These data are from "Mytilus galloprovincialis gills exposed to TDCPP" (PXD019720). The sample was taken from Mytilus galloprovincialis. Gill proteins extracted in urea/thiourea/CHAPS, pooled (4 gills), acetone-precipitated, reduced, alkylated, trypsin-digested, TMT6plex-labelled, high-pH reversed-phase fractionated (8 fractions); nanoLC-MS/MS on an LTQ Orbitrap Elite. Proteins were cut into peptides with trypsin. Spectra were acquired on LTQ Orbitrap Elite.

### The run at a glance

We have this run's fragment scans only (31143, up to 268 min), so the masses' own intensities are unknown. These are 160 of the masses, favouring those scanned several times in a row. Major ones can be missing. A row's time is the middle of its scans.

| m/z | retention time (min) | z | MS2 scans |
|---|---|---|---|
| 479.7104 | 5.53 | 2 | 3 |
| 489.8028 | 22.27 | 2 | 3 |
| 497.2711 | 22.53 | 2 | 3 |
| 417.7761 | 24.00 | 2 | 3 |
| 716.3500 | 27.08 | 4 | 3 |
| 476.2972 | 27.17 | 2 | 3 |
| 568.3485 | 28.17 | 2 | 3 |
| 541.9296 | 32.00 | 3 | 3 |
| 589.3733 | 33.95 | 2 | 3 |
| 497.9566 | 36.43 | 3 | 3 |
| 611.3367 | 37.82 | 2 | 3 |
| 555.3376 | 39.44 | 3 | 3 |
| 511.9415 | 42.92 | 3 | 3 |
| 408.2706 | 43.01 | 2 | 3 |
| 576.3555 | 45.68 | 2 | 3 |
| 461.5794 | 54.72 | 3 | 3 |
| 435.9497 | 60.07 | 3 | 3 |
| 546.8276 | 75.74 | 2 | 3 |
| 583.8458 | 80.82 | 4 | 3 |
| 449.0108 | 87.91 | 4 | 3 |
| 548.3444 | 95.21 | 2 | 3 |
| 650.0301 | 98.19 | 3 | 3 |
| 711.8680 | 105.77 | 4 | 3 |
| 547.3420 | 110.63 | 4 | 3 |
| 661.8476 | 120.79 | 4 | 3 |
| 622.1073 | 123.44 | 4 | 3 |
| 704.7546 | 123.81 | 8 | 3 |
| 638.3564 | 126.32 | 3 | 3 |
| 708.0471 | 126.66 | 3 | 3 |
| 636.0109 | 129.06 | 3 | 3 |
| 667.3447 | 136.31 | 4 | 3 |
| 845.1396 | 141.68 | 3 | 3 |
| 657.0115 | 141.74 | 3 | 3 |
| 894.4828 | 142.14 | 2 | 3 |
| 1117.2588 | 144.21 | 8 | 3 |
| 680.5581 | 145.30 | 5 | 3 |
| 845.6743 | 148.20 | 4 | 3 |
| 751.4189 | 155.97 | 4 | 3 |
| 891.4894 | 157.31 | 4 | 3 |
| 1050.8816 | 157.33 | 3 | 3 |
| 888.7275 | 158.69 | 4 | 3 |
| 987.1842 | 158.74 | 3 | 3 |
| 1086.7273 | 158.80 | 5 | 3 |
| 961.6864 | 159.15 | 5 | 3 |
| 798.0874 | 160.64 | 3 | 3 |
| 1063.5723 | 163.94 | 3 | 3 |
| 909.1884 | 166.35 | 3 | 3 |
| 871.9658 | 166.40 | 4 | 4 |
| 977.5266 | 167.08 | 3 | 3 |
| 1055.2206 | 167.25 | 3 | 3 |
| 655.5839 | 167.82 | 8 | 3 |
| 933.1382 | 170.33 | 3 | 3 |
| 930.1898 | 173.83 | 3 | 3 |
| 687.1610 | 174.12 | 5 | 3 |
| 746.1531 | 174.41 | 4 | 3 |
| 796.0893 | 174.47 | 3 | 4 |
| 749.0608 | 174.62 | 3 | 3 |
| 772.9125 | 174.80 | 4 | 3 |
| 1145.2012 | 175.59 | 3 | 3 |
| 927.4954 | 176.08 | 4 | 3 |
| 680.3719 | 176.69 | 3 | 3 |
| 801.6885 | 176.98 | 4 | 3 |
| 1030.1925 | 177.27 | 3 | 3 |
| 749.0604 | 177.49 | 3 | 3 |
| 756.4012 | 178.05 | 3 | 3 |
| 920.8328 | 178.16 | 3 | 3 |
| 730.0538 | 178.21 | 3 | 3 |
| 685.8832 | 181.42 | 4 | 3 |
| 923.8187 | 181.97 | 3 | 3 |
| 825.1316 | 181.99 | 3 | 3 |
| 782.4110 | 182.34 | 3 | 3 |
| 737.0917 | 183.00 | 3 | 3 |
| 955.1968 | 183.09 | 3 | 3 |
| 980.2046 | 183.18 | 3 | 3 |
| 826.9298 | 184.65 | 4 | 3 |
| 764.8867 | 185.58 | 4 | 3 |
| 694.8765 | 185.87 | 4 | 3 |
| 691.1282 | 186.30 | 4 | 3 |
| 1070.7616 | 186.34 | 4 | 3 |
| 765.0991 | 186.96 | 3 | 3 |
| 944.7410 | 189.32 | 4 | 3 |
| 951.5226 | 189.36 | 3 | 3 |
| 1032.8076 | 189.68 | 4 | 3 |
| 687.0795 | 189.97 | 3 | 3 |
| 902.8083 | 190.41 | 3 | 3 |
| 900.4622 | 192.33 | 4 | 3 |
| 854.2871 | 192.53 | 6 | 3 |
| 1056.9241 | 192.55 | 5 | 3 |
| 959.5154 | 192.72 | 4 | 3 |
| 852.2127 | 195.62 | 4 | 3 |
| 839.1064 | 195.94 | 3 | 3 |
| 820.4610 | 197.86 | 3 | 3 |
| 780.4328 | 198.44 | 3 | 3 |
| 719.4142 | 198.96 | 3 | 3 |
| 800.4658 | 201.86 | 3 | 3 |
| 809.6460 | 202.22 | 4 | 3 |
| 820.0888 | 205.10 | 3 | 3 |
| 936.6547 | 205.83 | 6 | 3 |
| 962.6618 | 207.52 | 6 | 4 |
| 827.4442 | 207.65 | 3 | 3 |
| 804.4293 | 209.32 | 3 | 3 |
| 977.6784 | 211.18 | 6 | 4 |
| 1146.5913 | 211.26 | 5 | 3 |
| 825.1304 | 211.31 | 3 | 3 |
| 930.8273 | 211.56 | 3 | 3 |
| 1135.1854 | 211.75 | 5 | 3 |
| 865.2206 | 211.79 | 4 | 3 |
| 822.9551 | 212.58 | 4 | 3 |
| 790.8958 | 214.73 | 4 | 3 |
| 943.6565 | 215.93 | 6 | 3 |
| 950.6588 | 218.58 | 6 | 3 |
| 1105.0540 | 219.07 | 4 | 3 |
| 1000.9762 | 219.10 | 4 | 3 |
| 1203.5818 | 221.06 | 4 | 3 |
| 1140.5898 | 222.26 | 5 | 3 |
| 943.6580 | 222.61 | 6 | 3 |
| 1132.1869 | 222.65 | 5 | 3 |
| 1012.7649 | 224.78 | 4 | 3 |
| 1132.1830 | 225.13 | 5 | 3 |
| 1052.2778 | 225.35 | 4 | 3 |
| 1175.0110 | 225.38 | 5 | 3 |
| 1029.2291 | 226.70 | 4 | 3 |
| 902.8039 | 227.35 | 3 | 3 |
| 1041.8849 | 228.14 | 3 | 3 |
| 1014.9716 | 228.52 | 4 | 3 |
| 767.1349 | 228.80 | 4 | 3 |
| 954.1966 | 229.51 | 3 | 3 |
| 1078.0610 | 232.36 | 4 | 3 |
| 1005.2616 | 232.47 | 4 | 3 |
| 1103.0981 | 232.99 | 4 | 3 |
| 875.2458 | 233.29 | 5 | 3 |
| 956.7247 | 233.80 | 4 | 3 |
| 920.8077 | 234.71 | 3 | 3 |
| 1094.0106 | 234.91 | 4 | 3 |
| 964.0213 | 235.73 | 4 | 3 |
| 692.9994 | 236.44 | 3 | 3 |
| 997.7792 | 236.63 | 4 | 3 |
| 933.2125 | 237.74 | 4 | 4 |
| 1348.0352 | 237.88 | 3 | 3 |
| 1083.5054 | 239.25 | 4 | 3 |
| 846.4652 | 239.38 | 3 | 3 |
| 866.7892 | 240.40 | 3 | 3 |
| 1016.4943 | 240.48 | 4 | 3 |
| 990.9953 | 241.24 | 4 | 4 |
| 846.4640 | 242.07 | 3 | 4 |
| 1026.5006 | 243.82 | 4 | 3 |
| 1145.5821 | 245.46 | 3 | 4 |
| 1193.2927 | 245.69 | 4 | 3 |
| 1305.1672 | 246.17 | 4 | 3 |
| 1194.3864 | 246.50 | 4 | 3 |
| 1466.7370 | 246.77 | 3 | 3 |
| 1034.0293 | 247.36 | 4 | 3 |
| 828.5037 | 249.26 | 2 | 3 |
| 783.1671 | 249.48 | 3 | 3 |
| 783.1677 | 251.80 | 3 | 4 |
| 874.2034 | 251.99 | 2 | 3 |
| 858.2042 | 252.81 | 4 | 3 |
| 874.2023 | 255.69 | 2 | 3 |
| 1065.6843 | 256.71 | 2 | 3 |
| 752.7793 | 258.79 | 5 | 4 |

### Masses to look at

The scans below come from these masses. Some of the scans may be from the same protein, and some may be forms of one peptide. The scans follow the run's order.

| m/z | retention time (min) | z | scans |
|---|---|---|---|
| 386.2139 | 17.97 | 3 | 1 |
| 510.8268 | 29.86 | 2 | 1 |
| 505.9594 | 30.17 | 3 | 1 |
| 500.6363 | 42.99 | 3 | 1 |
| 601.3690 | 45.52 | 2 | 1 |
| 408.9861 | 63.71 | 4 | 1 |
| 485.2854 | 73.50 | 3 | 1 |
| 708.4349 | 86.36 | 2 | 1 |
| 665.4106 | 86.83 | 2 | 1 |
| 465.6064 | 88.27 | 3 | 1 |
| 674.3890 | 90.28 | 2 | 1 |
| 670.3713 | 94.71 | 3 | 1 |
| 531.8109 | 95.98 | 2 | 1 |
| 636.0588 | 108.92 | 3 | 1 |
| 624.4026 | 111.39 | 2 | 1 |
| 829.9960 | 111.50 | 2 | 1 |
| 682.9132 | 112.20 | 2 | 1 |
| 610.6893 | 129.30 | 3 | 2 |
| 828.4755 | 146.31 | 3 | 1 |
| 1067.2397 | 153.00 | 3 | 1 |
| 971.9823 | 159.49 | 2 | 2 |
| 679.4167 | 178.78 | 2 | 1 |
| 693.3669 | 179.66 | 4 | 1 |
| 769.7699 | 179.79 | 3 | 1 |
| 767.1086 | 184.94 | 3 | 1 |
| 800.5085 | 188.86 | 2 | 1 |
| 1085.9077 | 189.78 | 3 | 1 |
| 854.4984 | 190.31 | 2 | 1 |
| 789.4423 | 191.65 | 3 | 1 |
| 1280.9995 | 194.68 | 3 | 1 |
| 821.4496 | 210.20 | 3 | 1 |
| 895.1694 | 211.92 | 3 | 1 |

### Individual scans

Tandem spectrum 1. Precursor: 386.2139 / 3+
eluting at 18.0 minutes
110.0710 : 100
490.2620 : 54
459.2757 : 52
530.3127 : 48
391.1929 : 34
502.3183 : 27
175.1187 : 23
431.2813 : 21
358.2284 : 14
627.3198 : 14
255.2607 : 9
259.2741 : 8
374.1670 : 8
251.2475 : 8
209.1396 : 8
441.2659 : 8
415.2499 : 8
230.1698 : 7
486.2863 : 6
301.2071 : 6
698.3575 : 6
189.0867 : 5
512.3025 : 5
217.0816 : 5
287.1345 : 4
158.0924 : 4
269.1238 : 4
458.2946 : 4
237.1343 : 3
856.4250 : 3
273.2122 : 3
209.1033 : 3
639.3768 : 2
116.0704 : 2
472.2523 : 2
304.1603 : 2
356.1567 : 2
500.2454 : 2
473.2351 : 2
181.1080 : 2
Peaks accounted for: 175.1187 (y1), 304.1603 (y2), 391.1929 (y3), 490.2620 (y4), 627.3198 (y5), 698.3575 (y6), 856.4250 (y8), 301.2071 (b1), 358.2284 (b2), 459.2757 (b3), 530.3127 (b4), 158.0924 (y1-NH3), 287.1345 (y2-NH3), 374.1670 (y3-NH3), 472.2523 (y4-H2O), 473.2351 (y4-NH3), 441.2659 (b3-H2O), 512.3025 (b4-H2O), 273.2122 (a1), 431.2813 (a3), 502.3183 (a4), 181.1080 (internal AH-CO), 189.0867 (internal SE-CO), 209.1033 (internal AH), 209.1396 (internal HV-CO), 217.0816 (internal SE), 237.1343 (internal HV), 110.0710 (immonium H), 230.1698 (tag ion)
Peptide: [+229.1629]-AGTAHVSER
Confidence in the match: confident
From: LIM zinc-binding domain-containing protein (MGAL_10B005440, A0A8B6GV25)

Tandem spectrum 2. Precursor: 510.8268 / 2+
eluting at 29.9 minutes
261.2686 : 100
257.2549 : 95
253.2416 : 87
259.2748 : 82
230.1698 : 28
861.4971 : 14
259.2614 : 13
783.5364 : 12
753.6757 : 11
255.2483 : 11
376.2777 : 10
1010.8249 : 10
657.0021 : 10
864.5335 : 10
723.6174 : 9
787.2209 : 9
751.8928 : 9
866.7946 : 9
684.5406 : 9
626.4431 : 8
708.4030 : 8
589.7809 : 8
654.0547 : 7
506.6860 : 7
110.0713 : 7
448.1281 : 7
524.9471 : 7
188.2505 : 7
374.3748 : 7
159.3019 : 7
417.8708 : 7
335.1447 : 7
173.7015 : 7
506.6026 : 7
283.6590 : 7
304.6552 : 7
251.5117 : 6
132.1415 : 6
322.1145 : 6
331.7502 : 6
Peaks accounted for: no assignments
Peptide: no reliable match

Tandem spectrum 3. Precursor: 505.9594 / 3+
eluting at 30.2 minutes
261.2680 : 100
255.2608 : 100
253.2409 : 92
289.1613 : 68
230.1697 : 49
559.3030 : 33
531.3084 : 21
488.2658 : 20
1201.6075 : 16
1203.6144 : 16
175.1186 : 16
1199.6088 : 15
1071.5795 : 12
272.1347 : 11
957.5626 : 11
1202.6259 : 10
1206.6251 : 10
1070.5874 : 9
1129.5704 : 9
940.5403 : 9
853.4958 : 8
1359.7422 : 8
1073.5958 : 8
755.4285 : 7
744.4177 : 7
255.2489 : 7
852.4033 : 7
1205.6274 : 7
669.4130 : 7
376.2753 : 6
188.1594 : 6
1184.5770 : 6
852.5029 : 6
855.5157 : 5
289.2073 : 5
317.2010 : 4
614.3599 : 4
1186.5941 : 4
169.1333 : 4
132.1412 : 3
Peaks accounted for: 175.1186 (y1), 289.1613 (y2), 957.5626 (y6), 317.2010 (b1), 488.2658 (b4), 559.3030 (b5), 755.4285 (b7), 614.3599 (b9 2+), 272.1347 (y2-NH3), 744.4177 (y4-NH3), 940.5403 (y6-NH3), 289.2073 (a1), 531.3084 (a5), 669.4130 (internal PVK[+229.1629]D), 230.1697 (tag ion)
Peptide: [+229.1629]-SGGGAPVK[+229.1629]DNR
Confidence in the match: confident
From: Uncharacterized protein (MGAL_10B080878, A0A8B6C6B4)

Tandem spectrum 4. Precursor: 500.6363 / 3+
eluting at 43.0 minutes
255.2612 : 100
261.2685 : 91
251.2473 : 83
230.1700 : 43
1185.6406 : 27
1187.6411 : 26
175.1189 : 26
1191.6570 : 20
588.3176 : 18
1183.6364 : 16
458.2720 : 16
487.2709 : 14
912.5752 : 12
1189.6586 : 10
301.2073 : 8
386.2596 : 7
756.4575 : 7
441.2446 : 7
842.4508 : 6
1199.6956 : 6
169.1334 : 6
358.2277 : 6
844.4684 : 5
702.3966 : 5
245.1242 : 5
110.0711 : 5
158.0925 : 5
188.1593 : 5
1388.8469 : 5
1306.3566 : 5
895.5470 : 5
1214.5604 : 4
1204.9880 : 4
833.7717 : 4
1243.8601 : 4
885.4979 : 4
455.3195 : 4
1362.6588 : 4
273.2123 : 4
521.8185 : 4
Peaks accounted for: 175.1189 (y1), 458.2720 (y4), 912.5752 (y6), 1199.6956 (y9), 301.2073 (b1), 358.2277 (b2), 487.2709 (b3), 588.3176 (b4), 521.8185 (b6 2+), 158.0925 (y1-NH3), 245.1242 (y2-NH3), 441.2446 (y4-NH3), 273.2123 (a1), 230.1700 (tag ion)
Peptide: [+229.1629]-AGETPK[+229.1629]PVSR
Confidence in the match: confident
From: LIM zinc-binding domain-containing protein (MGAL_10B005440, A0A8B6GV25)

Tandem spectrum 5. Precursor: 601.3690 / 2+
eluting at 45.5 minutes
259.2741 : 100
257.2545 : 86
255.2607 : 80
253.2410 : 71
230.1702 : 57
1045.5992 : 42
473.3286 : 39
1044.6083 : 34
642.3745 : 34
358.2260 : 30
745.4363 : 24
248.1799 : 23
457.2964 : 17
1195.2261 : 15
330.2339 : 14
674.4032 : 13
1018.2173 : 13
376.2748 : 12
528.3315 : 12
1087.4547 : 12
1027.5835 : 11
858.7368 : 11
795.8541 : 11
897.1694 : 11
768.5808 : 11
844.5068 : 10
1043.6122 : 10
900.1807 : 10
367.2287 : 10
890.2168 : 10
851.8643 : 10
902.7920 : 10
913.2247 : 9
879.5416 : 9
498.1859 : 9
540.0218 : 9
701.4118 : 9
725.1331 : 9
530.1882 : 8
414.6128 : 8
Peaks accounted for: 376.2748 (y1), 473.3286 (y2), 674.4032 (y4), 745.4363 (y5), 844.5068 (y6), 358.2260 (b1), 457.2964 (b2), 528.3315 (b3), 642.3745 (b4), 330.2339 (a1), 230.1702 (tag ion)
Peptide: [+229.1629]-QVANSPK[+229.1629]
Confidence in the match: confident
From: UBA-like domain-containing protein (MGAL_10B089185, A0A8B6CHZ6)

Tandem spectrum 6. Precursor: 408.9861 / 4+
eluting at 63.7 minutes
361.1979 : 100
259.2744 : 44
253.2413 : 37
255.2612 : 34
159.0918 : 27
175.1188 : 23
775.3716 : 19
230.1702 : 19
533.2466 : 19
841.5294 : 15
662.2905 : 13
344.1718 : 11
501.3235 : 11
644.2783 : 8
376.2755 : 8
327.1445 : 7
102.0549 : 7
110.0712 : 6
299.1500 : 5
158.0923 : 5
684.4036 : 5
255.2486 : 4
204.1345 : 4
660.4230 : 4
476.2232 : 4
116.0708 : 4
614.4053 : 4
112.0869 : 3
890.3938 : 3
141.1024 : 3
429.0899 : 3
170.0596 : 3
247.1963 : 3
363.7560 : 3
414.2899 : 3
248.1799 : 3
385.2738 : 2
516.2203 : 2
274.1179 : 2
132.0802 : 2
Peaks accounted for: 175.1188 (y1), 361.1979 (y2), 476.2232 (y3), 533.2466 (y4), 662.2905 (y5), 775.3716 (y6), 890.3938 (y7), 158.0923 (y1-NH3), 344.1718 (y2-NH3), 516.2203 (y4-NH3), 644.2783 (y5-H2O), 363.7560 (b2-NH3 2+), 841.5294 (b3-NH3), 102.0549 (immonium E), 112.0869 (immonium R-NH3), 159.0918 (immonium W), 230.1702 (tag ion)
Peptide: [+229.1629]-RK[+229.1629]DLEGDWR
Confidence in the match: confident
From: CCDC81 HU domain-containing protein (MGAL_10B040399, A0A8B6F1W6)

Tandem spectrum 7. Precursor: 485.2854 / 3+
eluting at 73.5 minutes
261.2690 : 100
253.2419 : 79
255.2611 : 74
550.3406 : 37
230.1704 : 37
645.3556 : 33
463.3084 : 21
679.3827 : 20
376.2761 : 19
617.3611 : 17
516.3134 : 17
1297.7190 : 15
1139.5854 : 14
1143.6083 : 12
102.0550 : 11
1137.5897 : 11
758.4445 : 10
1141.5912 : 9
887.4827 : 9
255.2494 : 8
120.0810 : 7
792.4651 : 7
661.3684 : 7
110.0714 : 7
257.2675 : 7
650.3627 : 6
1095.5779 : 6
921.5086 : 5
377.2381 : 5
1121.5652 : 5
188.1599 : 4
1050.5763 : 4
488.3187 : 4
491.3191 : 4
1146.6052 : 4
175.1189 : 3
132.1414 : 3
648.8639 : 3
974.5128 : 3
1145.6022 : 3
Peaks accounted for: 376.2761 (y1), 463.3084 (y2), 550.3406 (y3), 679.3827 (y4), 792.4651 (y5), 921.5086 (y6), 377.2381 (b1), 661.3684 (y4-H2O), 516.3134 (b2-NH3), 645.3556 (b3-NH3), 758.4445 (b4-NH3), 887.4827 (b5-NH3), 974.5128 (b6-NH3), 102.0550 (immonium E), 120.0810 (immonium F), 230.1704 (tag ion)
Peptide: [+229.1629]-FREIESSK[+229.1629]
Confidence in the match: confident
From: LIM zinc-binding domain-containing protein (MGAL_10B005440, A0A8B6GV25)

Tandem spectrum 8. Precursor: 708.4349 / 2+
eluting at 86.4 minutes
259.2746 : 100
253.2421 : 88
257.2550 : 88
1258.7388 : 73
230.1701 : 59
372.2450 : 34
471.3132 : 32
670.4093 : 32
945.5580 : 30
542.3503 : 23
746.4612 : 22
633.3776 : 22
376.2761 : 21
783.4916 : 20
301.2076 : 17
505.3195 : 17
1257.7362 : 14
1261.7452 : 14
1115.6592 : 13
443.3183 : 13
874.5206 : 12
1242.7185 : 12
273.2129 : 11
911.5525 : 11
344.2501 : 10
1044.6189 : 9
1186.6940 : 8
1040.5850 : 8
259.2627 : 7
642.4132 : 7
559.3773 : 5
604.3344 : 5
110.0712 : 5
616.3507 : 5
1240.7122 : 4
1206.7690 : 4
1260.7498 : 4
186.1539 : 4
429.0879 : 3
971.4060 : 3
Peaks accounted for: 376.2761 (y1), 505.3195 (y2), 633.3776 (y3), 746.4612 (y4), 874.5206 (y5), 945.5580 (y6), 1044.6189 (y7), 1115.6592 (y8), 301.2076 (b1), 372.2450 (b2), 471.3132 (b3), 542.3503 (b4), 670.4093 (b5), 783.4916 (b6), 911.5525 (b7), 1040.5850 (b8), 616.3507 (y3-NH3), 273.2129 (a1), 344.2501 (a2), 443.3183 (a3), 642.4132 (a5), 230.1701 (tag ion)
Peptide: [+229.1629]-AAVAQLQEK[+229.1629]
Confidence in the match: confident
From: a variant or close relative of carbonyl reductase (NADPH) (MGAL_10B091038, A0A8B6FN73)

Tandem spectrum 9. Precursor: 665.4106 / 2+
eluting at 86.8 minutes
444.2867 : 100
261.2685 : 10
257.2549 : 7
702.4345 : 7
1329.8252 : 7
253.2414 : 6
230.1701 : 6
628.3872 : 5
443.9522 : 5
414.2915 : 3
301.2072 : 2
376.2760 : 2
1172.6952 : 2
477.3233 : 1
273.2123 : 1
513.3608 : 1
Peaks accounted for: 376.2760 (y1), 477.3233 (y2), 702.4345 (y4), 301.2072 (b1), 414.2915 (b2), 513.3608 (b3), 628.3872 (b4), 273.2123 (a1), 230.1701 (tag ion)
Peptide: [+229.1629]-ALVDPQTK[+229.1629]
Confidence in the match: fairly confident
From: Biogenesis of lysosome-related organelles complex 1 subunit 7 (MGAL_10B049821, A0A8B6GU05)

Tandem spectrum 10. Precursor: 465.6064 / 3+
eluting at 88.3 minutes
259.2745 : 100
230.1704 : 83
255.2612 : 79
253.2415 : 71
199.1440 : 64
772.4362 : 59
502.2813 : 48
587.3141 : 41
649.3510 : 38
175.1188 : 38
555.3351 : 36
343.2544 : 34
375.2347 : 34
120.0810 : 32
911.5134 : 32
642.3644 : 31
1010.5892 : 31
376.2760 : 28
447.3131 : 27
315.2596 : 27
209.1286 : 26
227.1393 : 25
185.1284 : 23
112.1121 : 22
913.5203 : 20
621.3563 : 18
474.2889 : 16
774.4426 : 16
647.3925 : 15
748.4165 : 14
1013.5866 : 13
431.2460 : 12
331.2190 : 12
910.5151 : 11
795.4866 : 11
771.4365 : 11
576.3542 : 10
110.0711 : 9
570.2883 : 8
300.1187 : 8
Peaks accounted for: 376.2760 (y1), 447.3131 (y2), 576.3542 (y3), 647.3925 (y4), 431.2460 (b2), 502.2813 (b3), 649.3510 (b4), 748.4165 (b5), 474.2889 (a3), 621.3563 (a4), 120.0810 (immonium F), 230.1704 (tag ion)
Peptide: [+229.1629]-SNAFVAEAK[+229.1629]
Confidence in the match: confident
From: Malate dehydrogenase (MGAL_10B042068, A0A8B6C2Y2)

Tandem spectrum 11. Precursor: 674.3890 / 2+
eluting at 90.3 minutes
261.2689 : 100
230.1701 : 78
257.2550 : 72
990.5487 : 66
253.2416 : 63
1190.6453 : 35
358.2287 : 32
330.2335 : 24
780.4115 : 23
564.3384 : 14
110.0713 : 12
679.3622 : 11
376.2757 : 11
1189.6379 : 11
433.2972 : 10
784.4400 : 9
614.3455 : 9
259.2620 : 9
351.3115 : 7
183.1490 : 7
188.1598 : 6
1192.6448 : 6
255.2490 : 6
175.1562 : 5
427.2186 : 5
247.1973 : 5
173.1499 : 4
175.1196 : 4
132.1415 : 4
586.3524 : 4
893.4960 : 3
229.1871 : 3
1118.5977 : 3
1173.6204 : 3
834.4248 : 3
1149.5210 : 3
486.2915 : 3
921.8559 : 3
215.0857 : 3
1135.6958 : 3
Peaks accounted for: 376.2757 (y1), 433.2972 (y2), 564.3384 (y3), 679.3622 (y4), 780.4115 (y5), 893.4960 (y6), 990.5487 (y7), 358.2287 (b1), 784.4400 (b5), 330.2335 (a1), 427.2186 (internal PITD), 230.1701 (tag ion)
Peptide: [+229.1629]-QPITDMGK[+229.1629]
Confidence in the match: confident
From: Elongation factor 1 alpha-like protein (MGAL_10B005980, A0A8B6H473)

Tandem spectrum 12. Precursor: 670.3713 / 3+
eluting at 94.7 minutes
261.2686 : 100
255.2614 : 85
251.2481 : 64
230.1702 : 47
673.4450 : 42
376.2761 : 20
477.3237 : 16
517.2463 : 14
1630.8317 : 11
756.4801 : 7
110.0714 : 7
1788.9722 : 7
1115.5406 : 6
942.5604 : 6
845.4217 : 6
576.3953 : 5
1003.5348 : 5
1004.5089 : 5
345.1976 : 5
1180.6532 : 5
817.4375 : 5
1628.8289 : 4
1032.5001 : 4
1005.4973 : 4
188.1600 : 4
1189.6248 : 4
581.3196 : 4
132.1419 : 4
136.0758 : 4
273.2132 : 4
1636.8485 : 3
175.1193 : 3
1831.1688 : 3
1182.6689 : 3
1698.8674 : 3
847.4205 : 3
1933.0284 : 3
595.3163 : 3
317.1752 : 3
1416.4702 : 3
Peaks accounted for: 376.2761 (y1), 477.3237 (y2), 576.3953 (y3), 673.4450 (y4), 345.1976 (b1), 517.2463 (b3), 1189.6248 (b6), 595.3163 (b6 2+), 756.4801 (y5-CH4SO), 942.5604 (y6-CH4SO), 230.1702 (tag ion)
Peptide: [+229.1629]-DGDK[+229.1629]EWM[+15.9949]PVTK[+229.1629]
Confidence in the match: confident
From: Small ribosomal subunit protein uS5 (MGAL_10B072750, A0A8B6HN22)

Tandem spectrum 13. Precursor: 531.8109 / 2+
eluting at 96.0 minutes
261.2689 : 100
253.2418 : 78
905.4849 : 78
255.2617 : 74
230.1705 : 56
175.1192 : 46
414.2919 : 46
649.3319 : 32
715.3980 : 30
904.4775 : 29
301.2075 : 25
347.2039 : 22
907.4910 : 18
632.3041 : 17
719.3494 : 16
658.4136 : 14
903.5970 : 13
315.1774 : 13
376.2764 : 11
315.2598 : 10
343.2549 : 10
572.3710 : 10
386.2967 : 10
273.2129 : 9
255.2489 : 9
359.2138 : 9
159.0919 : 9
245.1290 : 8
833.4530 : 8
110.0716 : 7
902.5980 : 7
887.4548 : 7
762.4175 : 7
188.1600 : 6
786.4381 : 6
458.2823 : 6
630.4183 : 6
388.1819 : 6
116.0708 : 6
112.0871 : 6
Peaks accounted for: 175.1192 (y1), 649.3319 (y5), 762.4175 (y6), 301.2075 (b1), 414.2919 (b2), 658.4136 (b4), 388.1819 (y3-NH3), 632.3041 (y5-NH3), 273.2129 (a1), 386.2967 (a2), 630.4183 (a4), 112.0871 (immonium R-NH3), 230.1705 (tag ion)
Peptide: [+229.1629]-AIPFTER
Confidence in the match: fairly confident
From: Cilia- and flagella-associated protein 70 (MGAL_10B035519, A0A8B6DL90)

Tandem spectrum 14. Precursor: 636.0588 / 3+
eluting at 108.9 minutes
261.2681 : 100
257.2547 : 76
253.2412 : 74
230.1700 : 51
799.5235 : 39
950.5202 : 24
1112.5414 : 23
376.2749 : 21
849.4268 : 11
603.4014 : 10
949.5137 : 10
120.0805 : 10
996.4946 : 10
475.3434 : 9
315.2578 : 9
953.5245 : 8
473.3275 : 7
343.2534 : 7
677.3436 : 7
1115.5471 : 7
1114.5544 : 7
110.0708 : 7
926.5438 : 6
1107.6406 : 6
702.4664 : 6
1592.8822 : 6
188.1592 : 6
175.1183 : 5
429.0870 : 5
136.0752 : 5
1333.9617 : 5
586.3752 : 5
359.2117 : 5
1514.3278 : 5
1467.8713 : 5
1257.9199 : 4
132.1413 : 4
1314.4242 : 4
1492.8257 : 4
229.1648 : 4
Peaks accounted for: 376.2749 (y1), 475.3434 (y2), 603.4014 (y3), 702.4664 (y4), 799.5235 (y5), 359.2117 (b1), 1107.6406 (b5), 586.3752 (y3-NH3), 136.0752 (immonium Y), 230.1700 (tag ion)
Peptide: [+229.1629]-EYK[+229.1629]LDPVQVK[+229.1629]
Confidence in the match: confident
From: NADH dehydrogenase [ubiquinone] 1 alpha subcomplex assembly factor 4 (MGAL_10B070690, A0A8B6G580)

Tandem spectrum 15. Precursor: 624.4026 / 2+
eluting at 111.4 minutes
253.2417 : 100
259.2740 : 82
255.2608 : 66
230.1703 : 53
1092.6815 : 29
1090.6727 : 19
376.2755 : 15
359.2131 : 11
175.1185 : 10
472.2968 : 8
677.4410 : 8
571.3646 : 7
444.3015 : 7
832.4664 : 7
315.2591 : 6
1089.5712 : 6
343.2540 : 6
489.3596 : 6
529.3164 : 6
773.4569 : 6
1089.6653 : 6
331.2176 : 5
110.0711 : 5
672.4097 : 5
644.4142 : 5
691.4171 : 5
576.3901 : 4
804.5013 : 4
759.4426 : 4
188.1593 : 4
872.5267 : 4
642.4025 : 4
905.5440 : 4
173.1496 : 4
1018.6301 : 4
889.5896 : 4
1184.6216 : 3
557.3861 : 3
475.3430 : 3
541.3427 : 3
Peaks accounted for: 376.2755 (y1), 489.3596 (y2), 576.3901 (y3), 691.4171 (y4), 804.5013 (y5), 331.2176 (b1), 444.3015 (b2), 557.3861 (b3), 672.4097 (b4), 759.4426 (b5), 872.5267 (b6), 644.4142 (a4), 230.1703 (tag ion)
Peptide: [+229.1629]-TIIDSLK[+229.1629]
Confidence in the match: leaning
Could also be: [+229.1629]-ELVTSLK[+229.1629], doubtful
The fragments do not clearly separate these candidates.

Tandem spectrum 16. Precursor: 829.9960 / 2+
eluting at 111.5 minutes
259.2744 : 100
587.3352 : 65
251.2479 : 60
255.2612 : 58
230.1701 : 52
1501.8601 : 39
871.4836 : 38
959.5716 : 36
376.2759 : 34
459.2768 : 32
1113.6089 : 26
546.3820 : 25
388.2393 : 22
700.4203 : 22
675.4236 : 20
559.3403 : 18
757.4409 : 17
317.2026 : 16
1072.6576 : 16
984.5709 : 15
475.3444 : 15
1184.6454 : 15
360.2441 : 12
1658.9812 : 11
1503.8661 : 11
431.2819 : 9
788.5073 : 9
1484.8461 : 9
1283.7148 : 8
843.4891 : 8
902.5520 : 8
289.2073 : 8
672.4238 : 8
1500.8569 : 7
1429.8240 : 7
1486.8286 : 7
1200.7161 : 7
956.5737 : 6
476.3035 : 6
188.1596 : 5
Peaks accounted for: 376.2759 (y1), 475.3444 (y2), 546.3820 (y3), 675.4236 (y4), 788.5073 (y5), 902.5520 (y6), 959.5716 (y7), 1072.6576 (y8), 1200.7161 (y9), 317.2026 (b1), 388.2393 (b2), 459.2768 (b3), 587.3352 (b4), 700.4203 (b5), 757.4409 (b6), 871.4836 (b7), 984.5709 (b8), 1113.6089 (b9), 1184.6454 (b10), 1283.7148 (b11), 289.2073 (a1), 360.2441 (a2), 431.2819 (a3), 559.3403 (a4), 672.4238 (a5), 843.4891 (a7), 956.5737 (a8), 1658.9812 (prec), 230.1701 (tag ion)
Peptide: [+229.1629]-SAAQIGNIEAVK[+229.1629]
Confidence in the match: confident
From: phenylalanine 4-monooxygenase (MGAL_10B034355, A0A8B6G0G5)

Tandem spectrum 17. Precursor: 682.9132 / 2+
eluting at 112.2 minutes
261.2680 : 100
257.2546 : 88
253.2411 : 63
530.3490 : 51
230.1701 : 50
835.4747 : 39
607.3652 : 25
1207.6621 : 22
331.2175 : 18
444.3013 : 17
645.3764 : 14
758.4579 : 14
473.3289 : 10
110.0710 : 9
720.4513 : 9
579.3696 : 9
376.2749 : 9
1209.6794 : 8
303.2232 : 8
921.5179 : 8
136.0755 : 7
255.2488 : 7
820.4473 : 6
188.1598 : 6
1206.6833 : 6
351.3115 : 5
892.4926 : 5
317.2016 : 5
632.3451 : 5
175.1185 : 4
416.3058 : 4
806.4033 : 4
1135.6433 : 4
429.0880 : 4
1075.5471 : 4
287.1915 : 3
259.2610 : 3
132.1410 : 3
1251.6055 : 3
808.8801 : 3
Peaks accounted for: 376.2749 (y1), 473.3289 (y2), 530.3490 (y3), 645.3764 (y4), 758.4579 (y5), 921.5179 (y6), 331.2175 (b1), 444.3013 (b2), 607.3652 (b3), 720.4513 (b4), 835.4747 (b5), 892.4926 (b6), 303.2232 (a1), 416.3058 (a2), 579.3696 (a3), 136.0755 (immonium Y), 230.1701 (tag ion)
Peptide: [+229.1629]-TLYIDGPK[+229.1629]
Confidence in the match: confident
From: Uncharacterized protein (MGAL_10B002803, A0A8B6FW63)

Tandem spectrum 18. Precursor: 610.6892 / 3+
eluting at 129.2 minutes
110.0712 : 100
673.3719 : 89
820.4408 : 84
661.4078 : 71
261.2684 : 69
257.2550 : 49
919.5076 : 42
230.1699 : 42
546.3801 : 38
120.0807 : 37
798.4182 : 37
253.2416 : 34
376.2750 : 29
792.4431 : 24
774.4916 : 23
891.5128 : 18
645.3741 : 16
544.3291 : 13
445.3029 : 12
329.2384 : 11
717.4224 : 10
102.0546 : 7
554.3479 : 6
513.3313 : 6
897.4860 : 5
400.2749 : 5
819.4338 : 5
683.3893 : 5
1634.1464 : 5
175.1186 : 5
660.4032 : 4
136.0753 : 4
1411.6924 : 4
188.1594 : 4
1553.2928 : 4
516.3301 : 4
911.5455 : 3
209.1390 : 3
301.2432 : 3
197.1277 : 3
Peaks accounted for: 376.2750 (y1), 546.3801 (y3), 661.4078 (y4), 774.4916 (y5), 911.5455 (y6), 329.2384 (b1), 544.3291 (b3), 673.3719 (b4), 820.4408 (b5), 919.5076 (b6), 301.2432 (a1), 516.3301 (a3), 645.3741 (a4), 792.4431 (a5), 891.5128 (a6), 102.0546 (immonium E), 110.0712 (immonium H), 120.0807 (immonium F), 230.1699 (tag ion)
Peptide: [+229.1629]-VTNEFVHIN[+0.9840]GLK[+229.1629]
Confidence in the match: confident
From: Serine/threonine-protein phosphatase (MGAL_10B078056, A0A8B6FUF1)

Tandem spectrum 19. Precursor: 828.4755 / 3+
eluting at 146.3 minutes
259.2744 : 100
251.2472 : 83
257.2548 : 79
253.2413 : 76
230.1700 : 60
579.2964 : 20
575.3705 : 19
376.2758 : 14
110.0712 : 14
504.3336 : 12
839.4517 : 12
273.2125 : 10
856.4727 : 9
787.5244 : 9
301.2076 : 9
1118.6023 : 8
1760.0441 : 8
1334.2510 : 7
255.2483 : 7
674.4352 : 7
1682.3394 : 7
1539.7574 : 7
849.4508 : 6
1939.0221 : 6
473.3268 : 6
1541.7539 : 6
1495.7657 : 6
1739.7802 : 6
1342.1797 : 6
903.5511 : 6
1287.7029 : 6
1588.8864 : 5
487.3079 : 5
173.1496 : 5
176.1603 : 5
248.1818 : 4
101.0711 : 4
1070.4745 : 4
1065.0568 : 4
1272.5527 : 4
Peaks accounted for: 376.2758 (y1), 504.3336 (y2), 575.3705 (y3), 674.4352 (y4), 787.5244 (y5), 1287.7029 (y9), 301.2076 (b1), 579.2964 (b3), 839.4517 (b5), 487.3079 (y2-NH3), 273.2125 (a1), 101.0711 (immonium Q), 230.1700 (tag ion)
Peptide: [+229.1629]-AYDLFK[+229.1629]EQQDLVAQK[+229.1629]
Confidence in the match: confident
From: CCDC81 HU domain-containing protein (MGAL_10B040399, A0A8B6F1W6)

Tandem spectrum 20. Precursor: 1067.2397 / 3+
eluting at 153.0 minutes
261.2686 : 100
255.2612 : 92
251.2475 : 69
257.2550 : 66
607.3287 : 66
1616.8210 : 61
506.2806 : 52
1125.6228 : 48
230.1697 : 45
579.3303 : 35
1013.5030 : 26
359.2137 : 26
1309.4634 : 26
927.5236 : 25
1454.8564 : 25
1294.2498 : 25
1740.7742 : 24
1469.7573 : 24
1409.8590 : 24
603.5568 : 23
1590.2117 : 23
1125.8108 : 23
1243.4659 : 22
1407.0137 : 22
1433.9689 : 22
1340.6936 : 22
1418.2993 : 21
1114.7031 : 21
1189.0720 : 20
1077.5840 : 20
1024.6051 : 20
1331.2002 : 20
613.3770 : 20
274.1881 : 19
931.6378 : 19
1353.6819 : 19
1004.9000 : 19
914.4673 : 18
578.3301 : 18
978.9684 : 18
Peaks accounted for: 274.1881 (y2), 927.5236 (y8), 1125.6228 (y10), 1469.7573 (y13), 1616.8210 (y14), 359.2137 (b1), 506.2806 (b2), 607.3287 (b3), 1013.5030 (b7), 579.3303 (a3), 230.1697 (tag ion)
Peptide: [+229.1629]-EFTPPPDK[+229.1629]GGVFENTPTPSLQVEVR
Confidence in the match: fairly confident
From: LIM zinc-binding domain-containing protein (MGAL_10B005440, A0A8B6GV25)

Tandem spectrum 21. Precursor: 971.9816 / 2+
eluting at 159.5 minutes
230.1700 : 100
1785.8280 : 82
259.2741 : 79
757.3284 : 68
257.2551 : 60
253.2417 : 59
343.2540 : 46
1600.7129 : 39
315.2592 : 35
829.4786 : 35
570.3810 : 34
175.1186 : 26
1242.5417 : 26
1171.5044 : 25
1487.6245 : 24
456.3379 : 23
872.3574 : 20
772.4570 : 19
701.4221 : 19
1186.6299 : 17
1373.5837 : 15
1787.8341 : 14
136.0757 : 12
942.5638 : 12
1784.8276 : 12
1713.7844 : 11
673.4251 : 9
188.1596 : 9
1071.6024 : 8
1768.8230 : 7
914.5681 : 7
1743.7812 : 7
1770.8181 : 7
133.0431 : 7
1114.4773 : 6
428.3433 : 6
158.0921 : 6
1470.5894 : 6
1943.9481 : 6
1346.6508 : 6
Peaks accounted for: 175.1186 (y1), 757.3284 (y6), 872.3574 (y7), 1114.4773 (y9), 1171.5044 (y10), 1242.5417 (y11), 1373.5837 (y12), 1487.6245 (y13), 1600.7129 (y14), 343.2540 (b1), 456.3379 (b2), 570.3810 (b3), 701.4221 (b4), 772.4570 (b5), 829.4786 (b6), 942.5638 (b7), 1071.6024 (b8), 1186.6299 (b9), 158.0921 (y1-NH3), 1470.5894 (y13-NH3), 315.2592 (a1), 428.3433 (a2), 673.4251 (a4), 914.5681 (a7), 133.0431 (immonium C(cam)), 136.0757 (immonium Y), 230.1700 (tag ion)
Peptide: [+229.1629]-LLNMAGIEDC[+57.0215]YTSAR
Confidence in the match: confident
From: Small ribosomal subunit protein uS5 (MGAL_10B072750, A0A8B6HN22)

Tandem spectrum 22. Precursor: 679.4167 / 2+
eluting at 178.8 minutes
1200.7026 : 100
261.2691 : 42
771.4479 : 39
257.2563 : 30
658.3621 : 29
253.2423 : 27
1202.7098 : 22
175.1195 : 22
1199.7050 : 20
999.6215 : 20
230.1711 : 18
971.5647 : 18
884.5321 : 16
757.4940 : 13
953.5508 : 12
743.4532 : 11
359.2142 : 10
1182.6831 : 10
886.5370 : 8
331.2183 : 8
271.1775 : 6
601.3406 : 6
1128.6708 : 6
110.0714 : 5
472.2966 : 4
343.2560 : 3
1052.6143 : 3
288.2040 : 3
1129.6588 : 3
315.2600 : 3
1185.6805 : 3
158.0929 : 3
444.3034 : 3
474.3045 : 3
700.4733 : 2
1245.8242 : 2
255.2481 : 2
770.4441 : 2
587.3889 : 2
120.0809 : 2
Peaks accounted for: 175.1195 (y1), 288.2040 (y2), 474.3045 (y4), 587.3889 (y5), 700.4733 (y6), 757.4940 (y7), 886.5370 (y8), 999.6215 (y9), 359.2142 (b1), 472.2966 (b2), 601.3406 (b3), 658.3621 (b4), 771.4479 (b5), 884.5321 (b6), 971.5647 (b7), 158.0929 (y1-NH3), 271.1775 (y2-NH3), 953.5508 (b7-H2O), 1052.6143 (b8-H2O), 331.2183 (a1), 444.3034 (a2), 743.4532 (a5), 230.1711 (tag ion)
Peptide: [+229.1629]-ELEGLISVLR
Confidence in the match: confident
From: Nuclear pore complex protein Nup205 (MGAL_10B047210, A0A8B6G6A8)

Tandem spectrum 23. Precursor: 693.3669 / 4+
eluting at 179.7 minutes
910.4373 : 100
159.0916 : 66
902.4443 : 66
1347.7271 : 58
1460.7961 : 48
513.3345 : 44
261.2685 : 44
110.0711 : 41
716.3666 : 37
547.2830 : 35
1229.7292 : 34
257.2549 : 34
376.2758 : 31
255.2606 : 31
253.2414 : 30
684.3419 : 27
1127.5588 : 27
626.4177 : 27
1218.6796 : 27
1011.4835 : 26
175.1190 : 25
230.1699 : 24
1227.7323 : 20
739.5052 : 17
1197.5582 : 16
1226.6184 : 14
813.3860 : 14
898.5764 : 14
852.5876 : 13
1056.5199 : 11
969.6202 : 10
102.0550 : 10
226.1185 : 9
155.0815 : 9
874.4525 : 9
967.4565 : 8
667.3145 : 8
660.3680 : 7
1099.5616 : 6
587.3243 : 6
Peaks accounted for: 175.1190 (y1), 547.2830 (y5), 684.3419 (y6), 813.3860 (y7), 910.4373 (y8), 1011.4835 (y9), 1197.5582 (y10), 1218.6796 (b6), 1347.7271 (b7), 1460.7961 (b8), 667.3145 (y6-NH3), 102.0550 (immonium E), 110.0711 (immonium H), 159.0916 (immonium W), 230.1699 (tag ion)
Peptide: [+229.1629]-K[+229.1629]MEELEELIWTPEHGLSDR
Confidence in the match: confident
From: Metastasis-associated protein MTA (MGAL_10B092860, A0A8B6DSR0)

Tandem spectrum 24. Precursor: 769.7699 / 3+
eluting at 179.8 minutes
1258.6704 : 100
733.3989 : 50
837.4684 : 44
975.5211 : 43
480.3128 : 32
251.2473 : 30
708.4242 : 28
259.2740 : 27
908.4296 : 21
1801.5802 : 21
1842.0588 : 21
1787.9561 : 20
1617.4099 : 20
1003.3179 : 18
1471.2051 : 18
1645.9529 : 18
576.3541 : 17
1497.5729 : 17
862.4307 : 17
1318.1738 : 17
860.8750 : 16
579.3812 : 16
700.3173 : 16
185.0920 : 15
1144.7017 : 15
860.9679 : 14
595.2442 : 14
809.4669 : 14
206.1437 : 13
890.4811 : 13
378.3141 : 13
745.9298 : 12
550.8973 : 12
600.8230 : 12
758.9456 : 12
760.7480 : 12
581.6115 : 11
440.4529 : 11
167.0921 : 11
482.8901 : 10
Peaks accounted for: 733.3989 (y7), 975.5211 (y9), 1258.6704 (y12), 480.3128 (b2), 579.3812 (b3), 708.4242 (b4), 837.4684 (b5), 809.4669 (a5)
Peptide: [+229.1629]-LHVEEIVPSVIEPSFGIGR
Confidence in the match: fairly confident
From: Glycine--tRNA ligase (MGAL_10B063688, A0A8B6D126)

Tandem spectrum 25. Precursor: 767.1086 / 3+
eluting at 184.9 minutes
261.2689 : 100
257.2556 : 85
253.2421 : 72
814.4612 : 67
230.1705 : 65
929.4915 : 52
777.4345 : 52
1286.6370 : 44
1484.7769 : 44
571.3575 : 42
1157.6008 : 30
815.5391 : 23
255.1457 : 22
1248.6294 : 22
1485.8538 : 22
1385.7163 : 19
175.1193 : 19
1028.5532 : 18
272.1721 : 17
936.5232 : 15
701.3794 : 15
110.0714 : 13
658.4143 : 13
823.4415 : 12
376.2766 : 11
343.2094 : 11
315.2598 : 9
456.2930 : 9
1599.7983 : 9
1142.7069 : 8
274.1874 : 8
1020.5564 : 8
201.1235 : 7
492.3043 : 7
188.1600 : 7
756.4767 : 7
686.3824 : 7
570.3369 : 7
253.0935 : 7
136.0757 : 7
Peaks accounted for: 175.1193 (y1), 272.1721 (y2), 343.2094 (y3), 456.2930 (y4), 570.3369 (y5), 701.3794 (y6), 814.4612 (y7), 929.4915 (y8), 1028.5532 (y9), 1157.6008 (y10), 1286.6370 (y11), 1385.7163 (y12), 1484.7769 (y13), 1599.7983 (y14), 815.5391 (b3), 1142.7069 (b6), 1485.8538 (b9), 255.1457 (y2-NH3), 315.2598 (a1), 230.1705 (tag ion)
Peptide: [+229.1629]-IK[+229.1629]DVVEEVDLMNLAPR
Confidence in the match: confident
From: Coiled-coil domain-containing protein 12 (MGAL_10B030166, A0A8B6DAY7)

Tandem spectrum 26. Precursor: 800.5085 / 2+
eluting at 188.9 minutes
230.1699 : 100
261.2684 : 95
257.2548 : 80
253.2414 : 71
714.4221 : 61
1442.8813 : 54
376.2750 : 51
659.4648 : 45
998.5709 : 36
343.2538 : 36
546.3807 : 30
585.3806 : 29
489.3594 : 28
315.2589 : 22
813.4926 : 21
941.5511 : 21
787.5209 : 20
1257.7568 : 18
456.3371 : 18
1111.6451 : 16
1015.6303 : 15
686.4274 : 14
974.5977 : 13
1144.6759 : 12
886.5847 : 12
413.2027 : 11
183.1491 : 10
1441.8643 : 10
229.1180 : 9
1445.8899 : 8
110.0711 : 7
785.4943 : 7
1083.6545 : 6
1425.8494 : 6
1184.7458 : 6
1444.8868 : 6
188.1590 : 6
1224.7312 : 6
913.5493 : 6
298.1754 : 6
Peaks accounted for: 376.2750 (y1), 489.3594 (y2), 659.4648 (y4), 787.5209 (y5), 886.5847 (y6), 1015.6303 (y7), 1144.6759 (y8), 1257.7568 (y9), 343.2538 (b1), 456.3371 (b2), 585.3806 (b3), 714.4221 (b4), 813.4926 (b5), 941.5511 (b6), 998.5709 (b7), 1111.6451 (b8), 1224.7312 (b9), 315.2589 (a1), 686.4274 (a4), 785.4943 (a5), 913.5493 (a6), 1083.6545 (a8), 229.1180 (internal EV), 230.1699 (tag ion)
Peptide: [+229.1629]-ILEEVQGILK[+229.1629]
Confidence in the match: confident
From: Nuclear pore complex protein Nup205 (MGAL_10B047210, A0A8B6G6A8)

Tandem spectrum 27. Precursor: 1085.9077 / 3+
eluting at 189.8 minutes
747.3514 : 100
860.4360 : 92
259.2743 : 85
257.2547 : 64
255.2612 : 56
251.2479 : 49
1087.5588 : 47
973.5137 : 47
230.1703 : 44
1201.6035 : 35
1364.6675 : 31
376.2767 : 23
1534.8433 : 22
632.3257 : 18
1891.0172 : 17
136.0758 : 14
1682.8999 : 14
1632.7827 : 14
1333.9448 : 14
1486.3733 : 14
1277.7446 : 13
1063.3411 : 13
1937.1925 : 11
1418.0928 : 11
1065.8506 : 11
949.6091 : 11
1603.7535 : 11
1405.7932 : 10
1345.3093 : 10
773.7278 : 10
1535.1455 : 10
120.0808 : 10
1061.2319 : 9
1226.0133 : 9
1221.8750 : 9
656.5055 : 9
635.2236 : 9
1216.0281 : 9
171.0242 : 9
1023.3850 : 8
Peaks accounted for: 376.2767 (y1), 949.6091 (y4), 1277.7446 (y7), 1405.7932 (y8), 1534.8433 (y9), 632.3257 (b3), 747.3514 (b4), 860.4360 (b5), 973.5137 (b6), 1087.5588 (b7), 1201.6035 (b8), 1364.6675 (b9), 120.0808 (immonium F), 136.0758 (immonium Y), 230.1703 (tag ion)
Peptide: [+229.1629]-TWDDILNNYPLFEQQEATK[+229.1629]DK[+229.1629]
Confidence in the match: confident
From: Glycine--tRNA ligase (MGAL_10B063688, A0A8B6D126)

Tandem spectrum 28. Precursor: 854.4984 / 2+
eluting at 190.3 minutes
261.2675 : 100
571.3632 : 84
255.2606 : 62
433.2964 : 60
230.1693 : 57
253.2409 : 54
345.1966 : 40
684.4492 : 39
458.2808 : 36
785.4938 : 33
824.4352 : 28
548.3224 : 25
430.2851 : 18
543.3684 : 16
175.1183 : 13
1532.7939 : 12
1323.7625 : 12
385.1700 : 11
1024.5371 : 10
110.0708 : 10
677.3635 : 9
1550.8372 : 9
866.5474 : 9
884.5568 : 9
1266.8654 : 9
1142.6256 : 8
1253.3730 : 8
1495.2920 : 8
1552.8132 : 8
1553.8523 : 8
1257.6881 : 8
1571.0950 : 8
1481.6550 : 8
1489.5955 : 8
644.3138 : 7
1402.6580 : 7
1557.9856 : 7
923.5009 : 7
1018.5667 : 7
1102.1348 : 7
Peaks accounted for: 433.2964 (y2), 548.3224 (y3), 677.3635 (y4), 824.4352 (y5), 923.5009 (y6), 1024.5371 (y7), 345.1966 (b1), 458.2808 (b2), 571.3632 (b3), 684.4492 (b4), 785.4938 (b5), 884.5568 (b6), 866.5474 (b6-H2O), 1257.6881 (b9-H2O), 430.2851 (a2), 543.3684 (a3), 230.1693 (tag ion)
Peptide: [+229.1629]-DLLITVFEN[+0.9840]GK[+229.1629]
Confidence in the match: confident
From: Elongation factor 1 alpha-like protein (MGAL_10B005980, A0A8B6H473)

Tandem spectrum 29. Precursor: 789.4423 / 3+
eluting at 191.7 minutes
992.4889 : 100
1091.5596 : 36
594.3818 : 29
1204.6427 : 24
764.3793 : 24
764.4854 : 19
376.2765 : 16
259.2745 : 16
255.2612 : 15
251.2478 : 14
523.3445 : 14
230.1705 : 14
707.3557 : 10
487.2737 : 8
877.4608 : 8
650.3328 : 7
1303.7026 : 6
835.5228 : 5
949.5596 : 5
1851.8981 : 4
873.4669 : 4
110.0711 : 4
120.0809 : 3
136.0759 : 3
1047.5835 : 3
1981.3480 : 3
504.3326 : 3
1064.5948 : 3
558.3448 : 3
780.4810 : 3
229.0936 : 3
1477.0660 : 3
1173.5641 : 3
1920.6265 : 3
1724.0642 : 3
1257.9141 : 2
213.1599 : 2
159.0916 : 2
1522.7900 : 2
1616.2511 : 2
Peaks accounted for: 376.2765 (y1), 523.3445 (y2), 594.3818 (y3), 764.4854 (y5), 835.5228 (y6), 949.5596 (y7), 487.2737 (b2), 650.3328 (b3), 707.3557 (b4), 764.3793 (b5), 877.4608 (b6), 992.4889 (b7), 1091.5596 (b8), 1204.6427 (b9), 1303.7026 (b10), 213.1599 (internal VL), 229.0936 (internal NN), 120.0809 (immonium F), 136.0759 (immonium Y), 230.1705 (tag ion)
Peptide: [+229.1629]-EQYGGIDVLVNNAGIAFK[+229.1629]
Confidence in the match: confident
From: carbonyl reductase (NADPH) (MGAL_10B091038, A0A8B6FN73)

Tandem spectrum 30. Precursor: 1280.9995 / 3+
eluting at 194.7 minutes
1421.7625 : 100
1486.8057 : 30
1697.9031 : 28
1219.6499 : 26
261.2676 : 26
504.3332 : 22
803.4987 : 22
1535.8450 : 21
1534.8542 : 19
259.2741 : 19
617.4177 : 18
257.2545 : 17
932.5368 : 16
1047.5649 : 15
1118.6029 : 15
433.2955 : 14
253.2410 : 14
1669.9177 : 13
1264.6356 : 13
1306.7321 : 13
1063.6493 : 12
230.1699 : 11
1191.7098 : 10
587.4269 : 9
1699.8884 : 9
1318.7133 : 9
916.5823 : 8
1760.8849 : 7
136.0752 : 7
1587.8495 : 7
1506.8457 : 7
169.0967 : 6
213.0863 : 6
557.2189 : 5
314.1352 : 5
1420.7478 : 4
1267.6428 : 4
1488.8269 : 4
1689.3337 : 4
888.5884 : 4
Peaks accounted for: 433.2955 (y2), 504.3332 (y3), 617.4177 (y4), 932.5368 (y6), 1047.5649 (y7), 1118.6029 (y8), 1219.6499 (y9), 1318.7133 (y10), 1486.8057 (y12), 1587.8495 (y13), 587.4269 (b1), 803.4987 (b3), 916.5823 (b4), 1063.6493 (b5), 1191.7098 (b6), 1306.7321 (b7), 1421.7625 (b8), 1534.8542 (b9), 1697.9031 (b10), 888.5884 (a4), 1506.8457 (a9), 1669.9177 (a10), 169.0967 (internal PA), 213.0863 (internal PD), 314.1352 (internal PDT), 557.2189 (internal PDTAGD), 136.0752 (immonium Y), 230.1699 (tag ion), 1535.8450 (b9 M+1)
Peptide: [+229.1629]-K[+229.1629]SELFQDDLYPDTAGDTPAVTADEWLAGK[+229.1629]
Confidence in the match: confident
From: Coronin-1B/1C/6 (MGAL_10B050757, A0A8B6EMU2)

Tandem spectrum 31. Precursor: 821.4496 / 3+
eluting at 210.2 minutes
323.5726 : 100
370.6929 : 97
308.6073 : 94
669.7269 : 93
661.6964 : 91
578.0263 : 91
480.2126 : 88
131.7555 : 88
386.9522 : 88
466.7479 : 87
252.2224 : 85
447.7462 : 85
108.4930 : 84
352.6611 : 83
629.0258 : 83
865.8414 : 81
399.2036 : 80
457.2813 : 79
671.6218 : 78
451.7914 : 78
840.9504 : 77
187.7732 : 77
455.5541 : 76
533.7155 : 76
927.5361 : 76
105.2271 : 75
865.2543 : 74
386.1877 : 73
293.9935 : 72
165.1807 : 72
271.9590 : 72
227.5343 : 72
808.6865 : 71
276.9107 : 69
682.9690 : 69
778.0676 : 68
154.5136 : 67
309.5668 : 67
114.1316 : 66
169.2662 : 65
Peaks accounted for: no assignments
Peptide: unknown

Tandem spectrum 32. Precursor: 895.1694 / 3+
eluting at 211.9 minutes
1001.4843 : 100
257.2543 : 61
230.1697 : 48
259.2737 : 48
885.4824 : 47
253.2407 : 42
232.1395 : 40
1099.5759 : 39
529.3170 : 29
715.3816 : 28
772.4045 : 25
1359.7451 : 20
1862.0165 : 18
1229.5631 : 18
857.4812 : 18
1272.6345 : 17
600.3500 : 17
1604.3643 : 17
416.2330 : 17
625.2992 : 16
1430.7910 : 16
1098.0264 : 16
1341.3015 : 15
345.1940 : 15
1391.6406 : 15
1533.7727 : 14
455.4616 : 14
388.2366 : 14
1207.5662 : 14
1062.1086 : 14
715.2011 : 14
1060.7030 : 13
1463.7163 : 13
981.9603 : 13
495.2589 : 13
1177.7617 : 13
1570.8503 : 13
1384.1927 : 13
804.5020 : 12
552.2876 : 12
Peaks accounted for: 232.1395 (y2), 1001.4843 (y9), 345.1940 (b1), 416.2330 (b2), 529.3170 (b3), 600.3500 (b4), 715.3816 (b5), 772.4045 (b6), 885.4824 (b7), 1099.5759 (b9), 388.2366 (a2), 230.1697 (tag ion)
Peptide: [+229.1629]-DAIADGLVDLLK[+229.1629]PSVEEIDGR
Confidence in the match: confident
From: Biogenesis of lysosome-related organelles complex 1 subunit 7 (MGAL_10B049821, A0A8B6GU05)

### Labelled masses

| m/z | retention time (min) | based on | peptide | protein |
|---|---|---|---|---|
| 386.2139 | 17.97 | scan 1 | [+229.1629]-AGTAHVSER | LIM zinc-binding domain-containing protein (A0A8B6GV25) |
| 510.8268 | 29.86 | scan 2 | unknown | - |
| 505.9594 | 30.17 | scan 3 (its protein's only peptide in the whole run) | [+229.1629]-SGGGAPVK[+229.1629]DNR | Uncharacterized protein (A0A8B6C6B4) (rests on one peptide) |
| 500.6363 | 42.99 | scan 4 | [+229.1629]-AGETPK[+229.1629]PVSR | LIM zinc-binding domain-containing protein (A0A8B6GV25) |
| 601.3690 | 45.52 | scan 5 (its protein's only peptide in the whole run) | [+229.1629]-QVANSPK[+229.1629] | UBA-like domain-containing protein (A0A8B6CHZ6) (rests on one peptide) |
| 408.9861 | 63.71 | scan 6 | [+229.1629]-RK[+229.1629]DLEGDWR | CCDC81 HU domain-containing protein (A0A8B6F1W6) |
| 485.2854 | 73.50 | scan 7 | [+229.1629]-FREIESSK[+229.1629] | LIM zinc-binding domain-containing protein (A0A8B6GV25) |
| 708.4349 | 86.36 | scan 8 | [+229.1629]-AAVAQLQEK[+229.1629] | a variant or close relative of carbonyl reductase (NADPH) (A0A8B6FN73) |
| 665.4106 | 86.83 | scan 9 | [+229.1629]-ALVDPQTK[+229.1629] | Biogenesis of lysosome-related organelles complex 1 subunit 7 (A0A8B6GU05) |
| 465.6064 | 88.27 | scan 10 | [+229.1629]-SNAFVAEAK[+229.1629] | Malate dehydrogenase (A0A8B6C2Y2) |
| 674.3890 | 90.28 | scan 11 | [+229.1629]-QPITDMGK[+229.1629] | Elongation factor 1 alpha-like protein (A0A8B6H473) |
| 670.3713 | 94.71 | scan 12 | [+229.1629]-DGDK[+229.1629]EWM[+15.9949]PVTK[+229.1629] | Small ribosomal subunit protein uS5 (A0A8B6HN22) |
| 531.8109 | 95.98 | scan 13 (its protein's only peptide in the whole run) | [+229.1629]-AIPFTER | Cilia- and flagella-associated protein 70 (A0A8B6DL90) (rests on one peptide) |
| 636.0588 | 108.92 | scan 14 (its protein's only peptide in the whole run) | [+229.1629]-EYK[+229.1629]LDPVQVK[+229.1629] | NADH dehydrogenase [ubiquinone] 1 alpha subcomplex assembly factor 4 (A0A8B6G580) (rests on one peptide) |
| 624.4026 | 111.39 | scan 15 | [+229.1629]-TIIDSLK[+229.1629] (uncertain) | - |
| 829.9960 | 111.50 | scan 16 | [+229.1629]-SAAQIGNIEAVK[+229.1629] | phenylalanine 4-monooxygenase (A0A8B6G0G5) |
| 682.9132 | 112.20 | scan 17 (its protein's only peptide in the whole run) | [+229.1629]-TLYIDGPK[+229.1629] | Uncharacterized protein (A0A8B6FW63) (rests on one peptide) |
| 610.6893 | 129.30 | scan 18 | [+229.1629]-VTNEFVHIN[+0.9840]GLK[+229.1629] | Serine/threonine-protein phosphatase (A0A8B6FUF1) |
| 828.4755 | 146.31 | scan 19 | [+229.1629]-AYDLFK[+229.1629]EQQDLVAQK[+229.1629] | CCDC81 HU domain-containing protein (A0A8B6F1W6) |
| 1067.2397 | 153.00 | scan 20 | [+229.1629]-EFTPPPDK[+229.1629]GGVFENTPTPSLQVEVR | LIM zinc-binding domain-containing protein (A0A8B6GV25) |
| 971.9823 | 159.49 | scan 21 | [+229.1629]-LLNMAGIEDC[+57.0215]YTSAR | Small ribosomal subunit protein uS5 (A0A8B6HN22) |
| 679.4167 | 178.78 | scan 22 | [+229.1629]-ELEGLISVLR | Nuclear pore complex protein Nup205 (A0A8B6G6A8) |
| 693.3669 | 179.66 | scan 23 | [+229.1629]-K[+229.1629]MEELEELIWTPEHGLSDR | Metastasis-associated protein MTA (A0A8B6DSR0) |
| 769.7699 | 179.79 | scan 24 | [+229.1629]-LHVEEIVPSVIEPSFGIGR | Glycine--tRNA ligase (A0A8B6D126) |
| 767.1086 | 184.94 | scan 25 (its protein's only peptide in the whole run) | [+229.1629]-IK[+229.1629]DVVEEVDLMNLAPR | Coiled-coil domain-containing protein 12 (A0A8B6DAY7) (rests on one peptide) |
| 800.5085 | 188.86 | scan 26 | [+229.1629]-ILEEVQGILK[+229.1629] | Nuclear pore complex protein Nup205 (A0A8B6G6A8) |
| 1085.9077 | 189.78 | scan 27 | [+229.1629]-TWDDILNNYPLFEQQEATK[+229.1629]DK[+229.1629] | Glycine--tRNA ligase (A0A8B6D126) |
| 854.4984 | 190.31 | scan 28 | [+229.1629]-DLLITVFEN[+0.9840]GK[+229.1629] | Elongation factor 1 alpha-like protein (A0A8B6H473) |
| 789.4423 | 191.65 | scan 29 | [+229.1629]-EQYGGIDVLVNNAGIAFK[+229.1629] | carbonyl reductase (NADPH) (A0A8B6FN73) |
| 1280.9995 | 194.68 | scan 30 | [+229.1629]-K[+229.1629]SELFQDDLYPDTAGDTPAVTADEWLAGK[+229.1629] | Coronin-1B/1C/6 (A0A8B6EMU2) |
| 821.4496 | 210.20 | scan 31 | unknown | - |
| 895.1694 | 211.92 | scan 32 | [+229.1629]-DAIADGLVDLLK[+229.1629]PSVEEIDGR | Biogenesis of lysosome-related organelles complex 1 subunit 7 (A0A8B6GU05) |

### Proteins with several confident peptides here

- Scans 1, 4, 7 and 20: 4 peptides of LIM zinc-binding domain-containing protein (MGAL_10B005440, A0A8B6GV25). These scans cover residues 241-249, 317-324, 409-433 and 578-587 of its 700 residues.
- Scans 6 and 19: 2 peptides of CCDC81 HU domain-containing protein (MGAL_10B040399, A0A8B6F1W6). These scans cover residues 533-547 and 588-596 of its 659 residues.
- Scans 8 and 29: 2 peptides of carbonyl reductase (NADPH) (MGAL_10B091038, A0A8B6FN73) or of its close relatives.
- Scans 9 and 32: 2 peptides of Biogenesis of lysosome-related organelles complex 1 subunit 7 (MGAL_10B049821, A0A8B6GU05). These scans cover residues 20-40 and 119-126 of its 126 residues.
- Scans 11 and 28: 2 peptides of Elongation factor 1 alpha-like protein (MGAL_10B005980, A0A8B6H473). These scans cover residues 517-524 and 553-563 of its 589 residues.
- Scans 12 and 21: 2 peptides of Small ribosomal subunit protein uS5 (MGAL_10B072750, A0A8B6HN22). These scans cover residues 99-109 and 257-271 of its 334 residues.
- Scans 22 and 26: 2 peptides of Nuclear pore complex protein Nup205 (MGAL_10B047210, A0A8B6G6A8). These scans cover residues 582-591 and 1260-1269 of its 2017 residues.
- Scans 24 and 27: 2 peptides of Glycine--tRNA ligase (MGAL_10B063688, A0A8B6D126). These scans cover residues 567-585 and 716-736 of its 736 residues.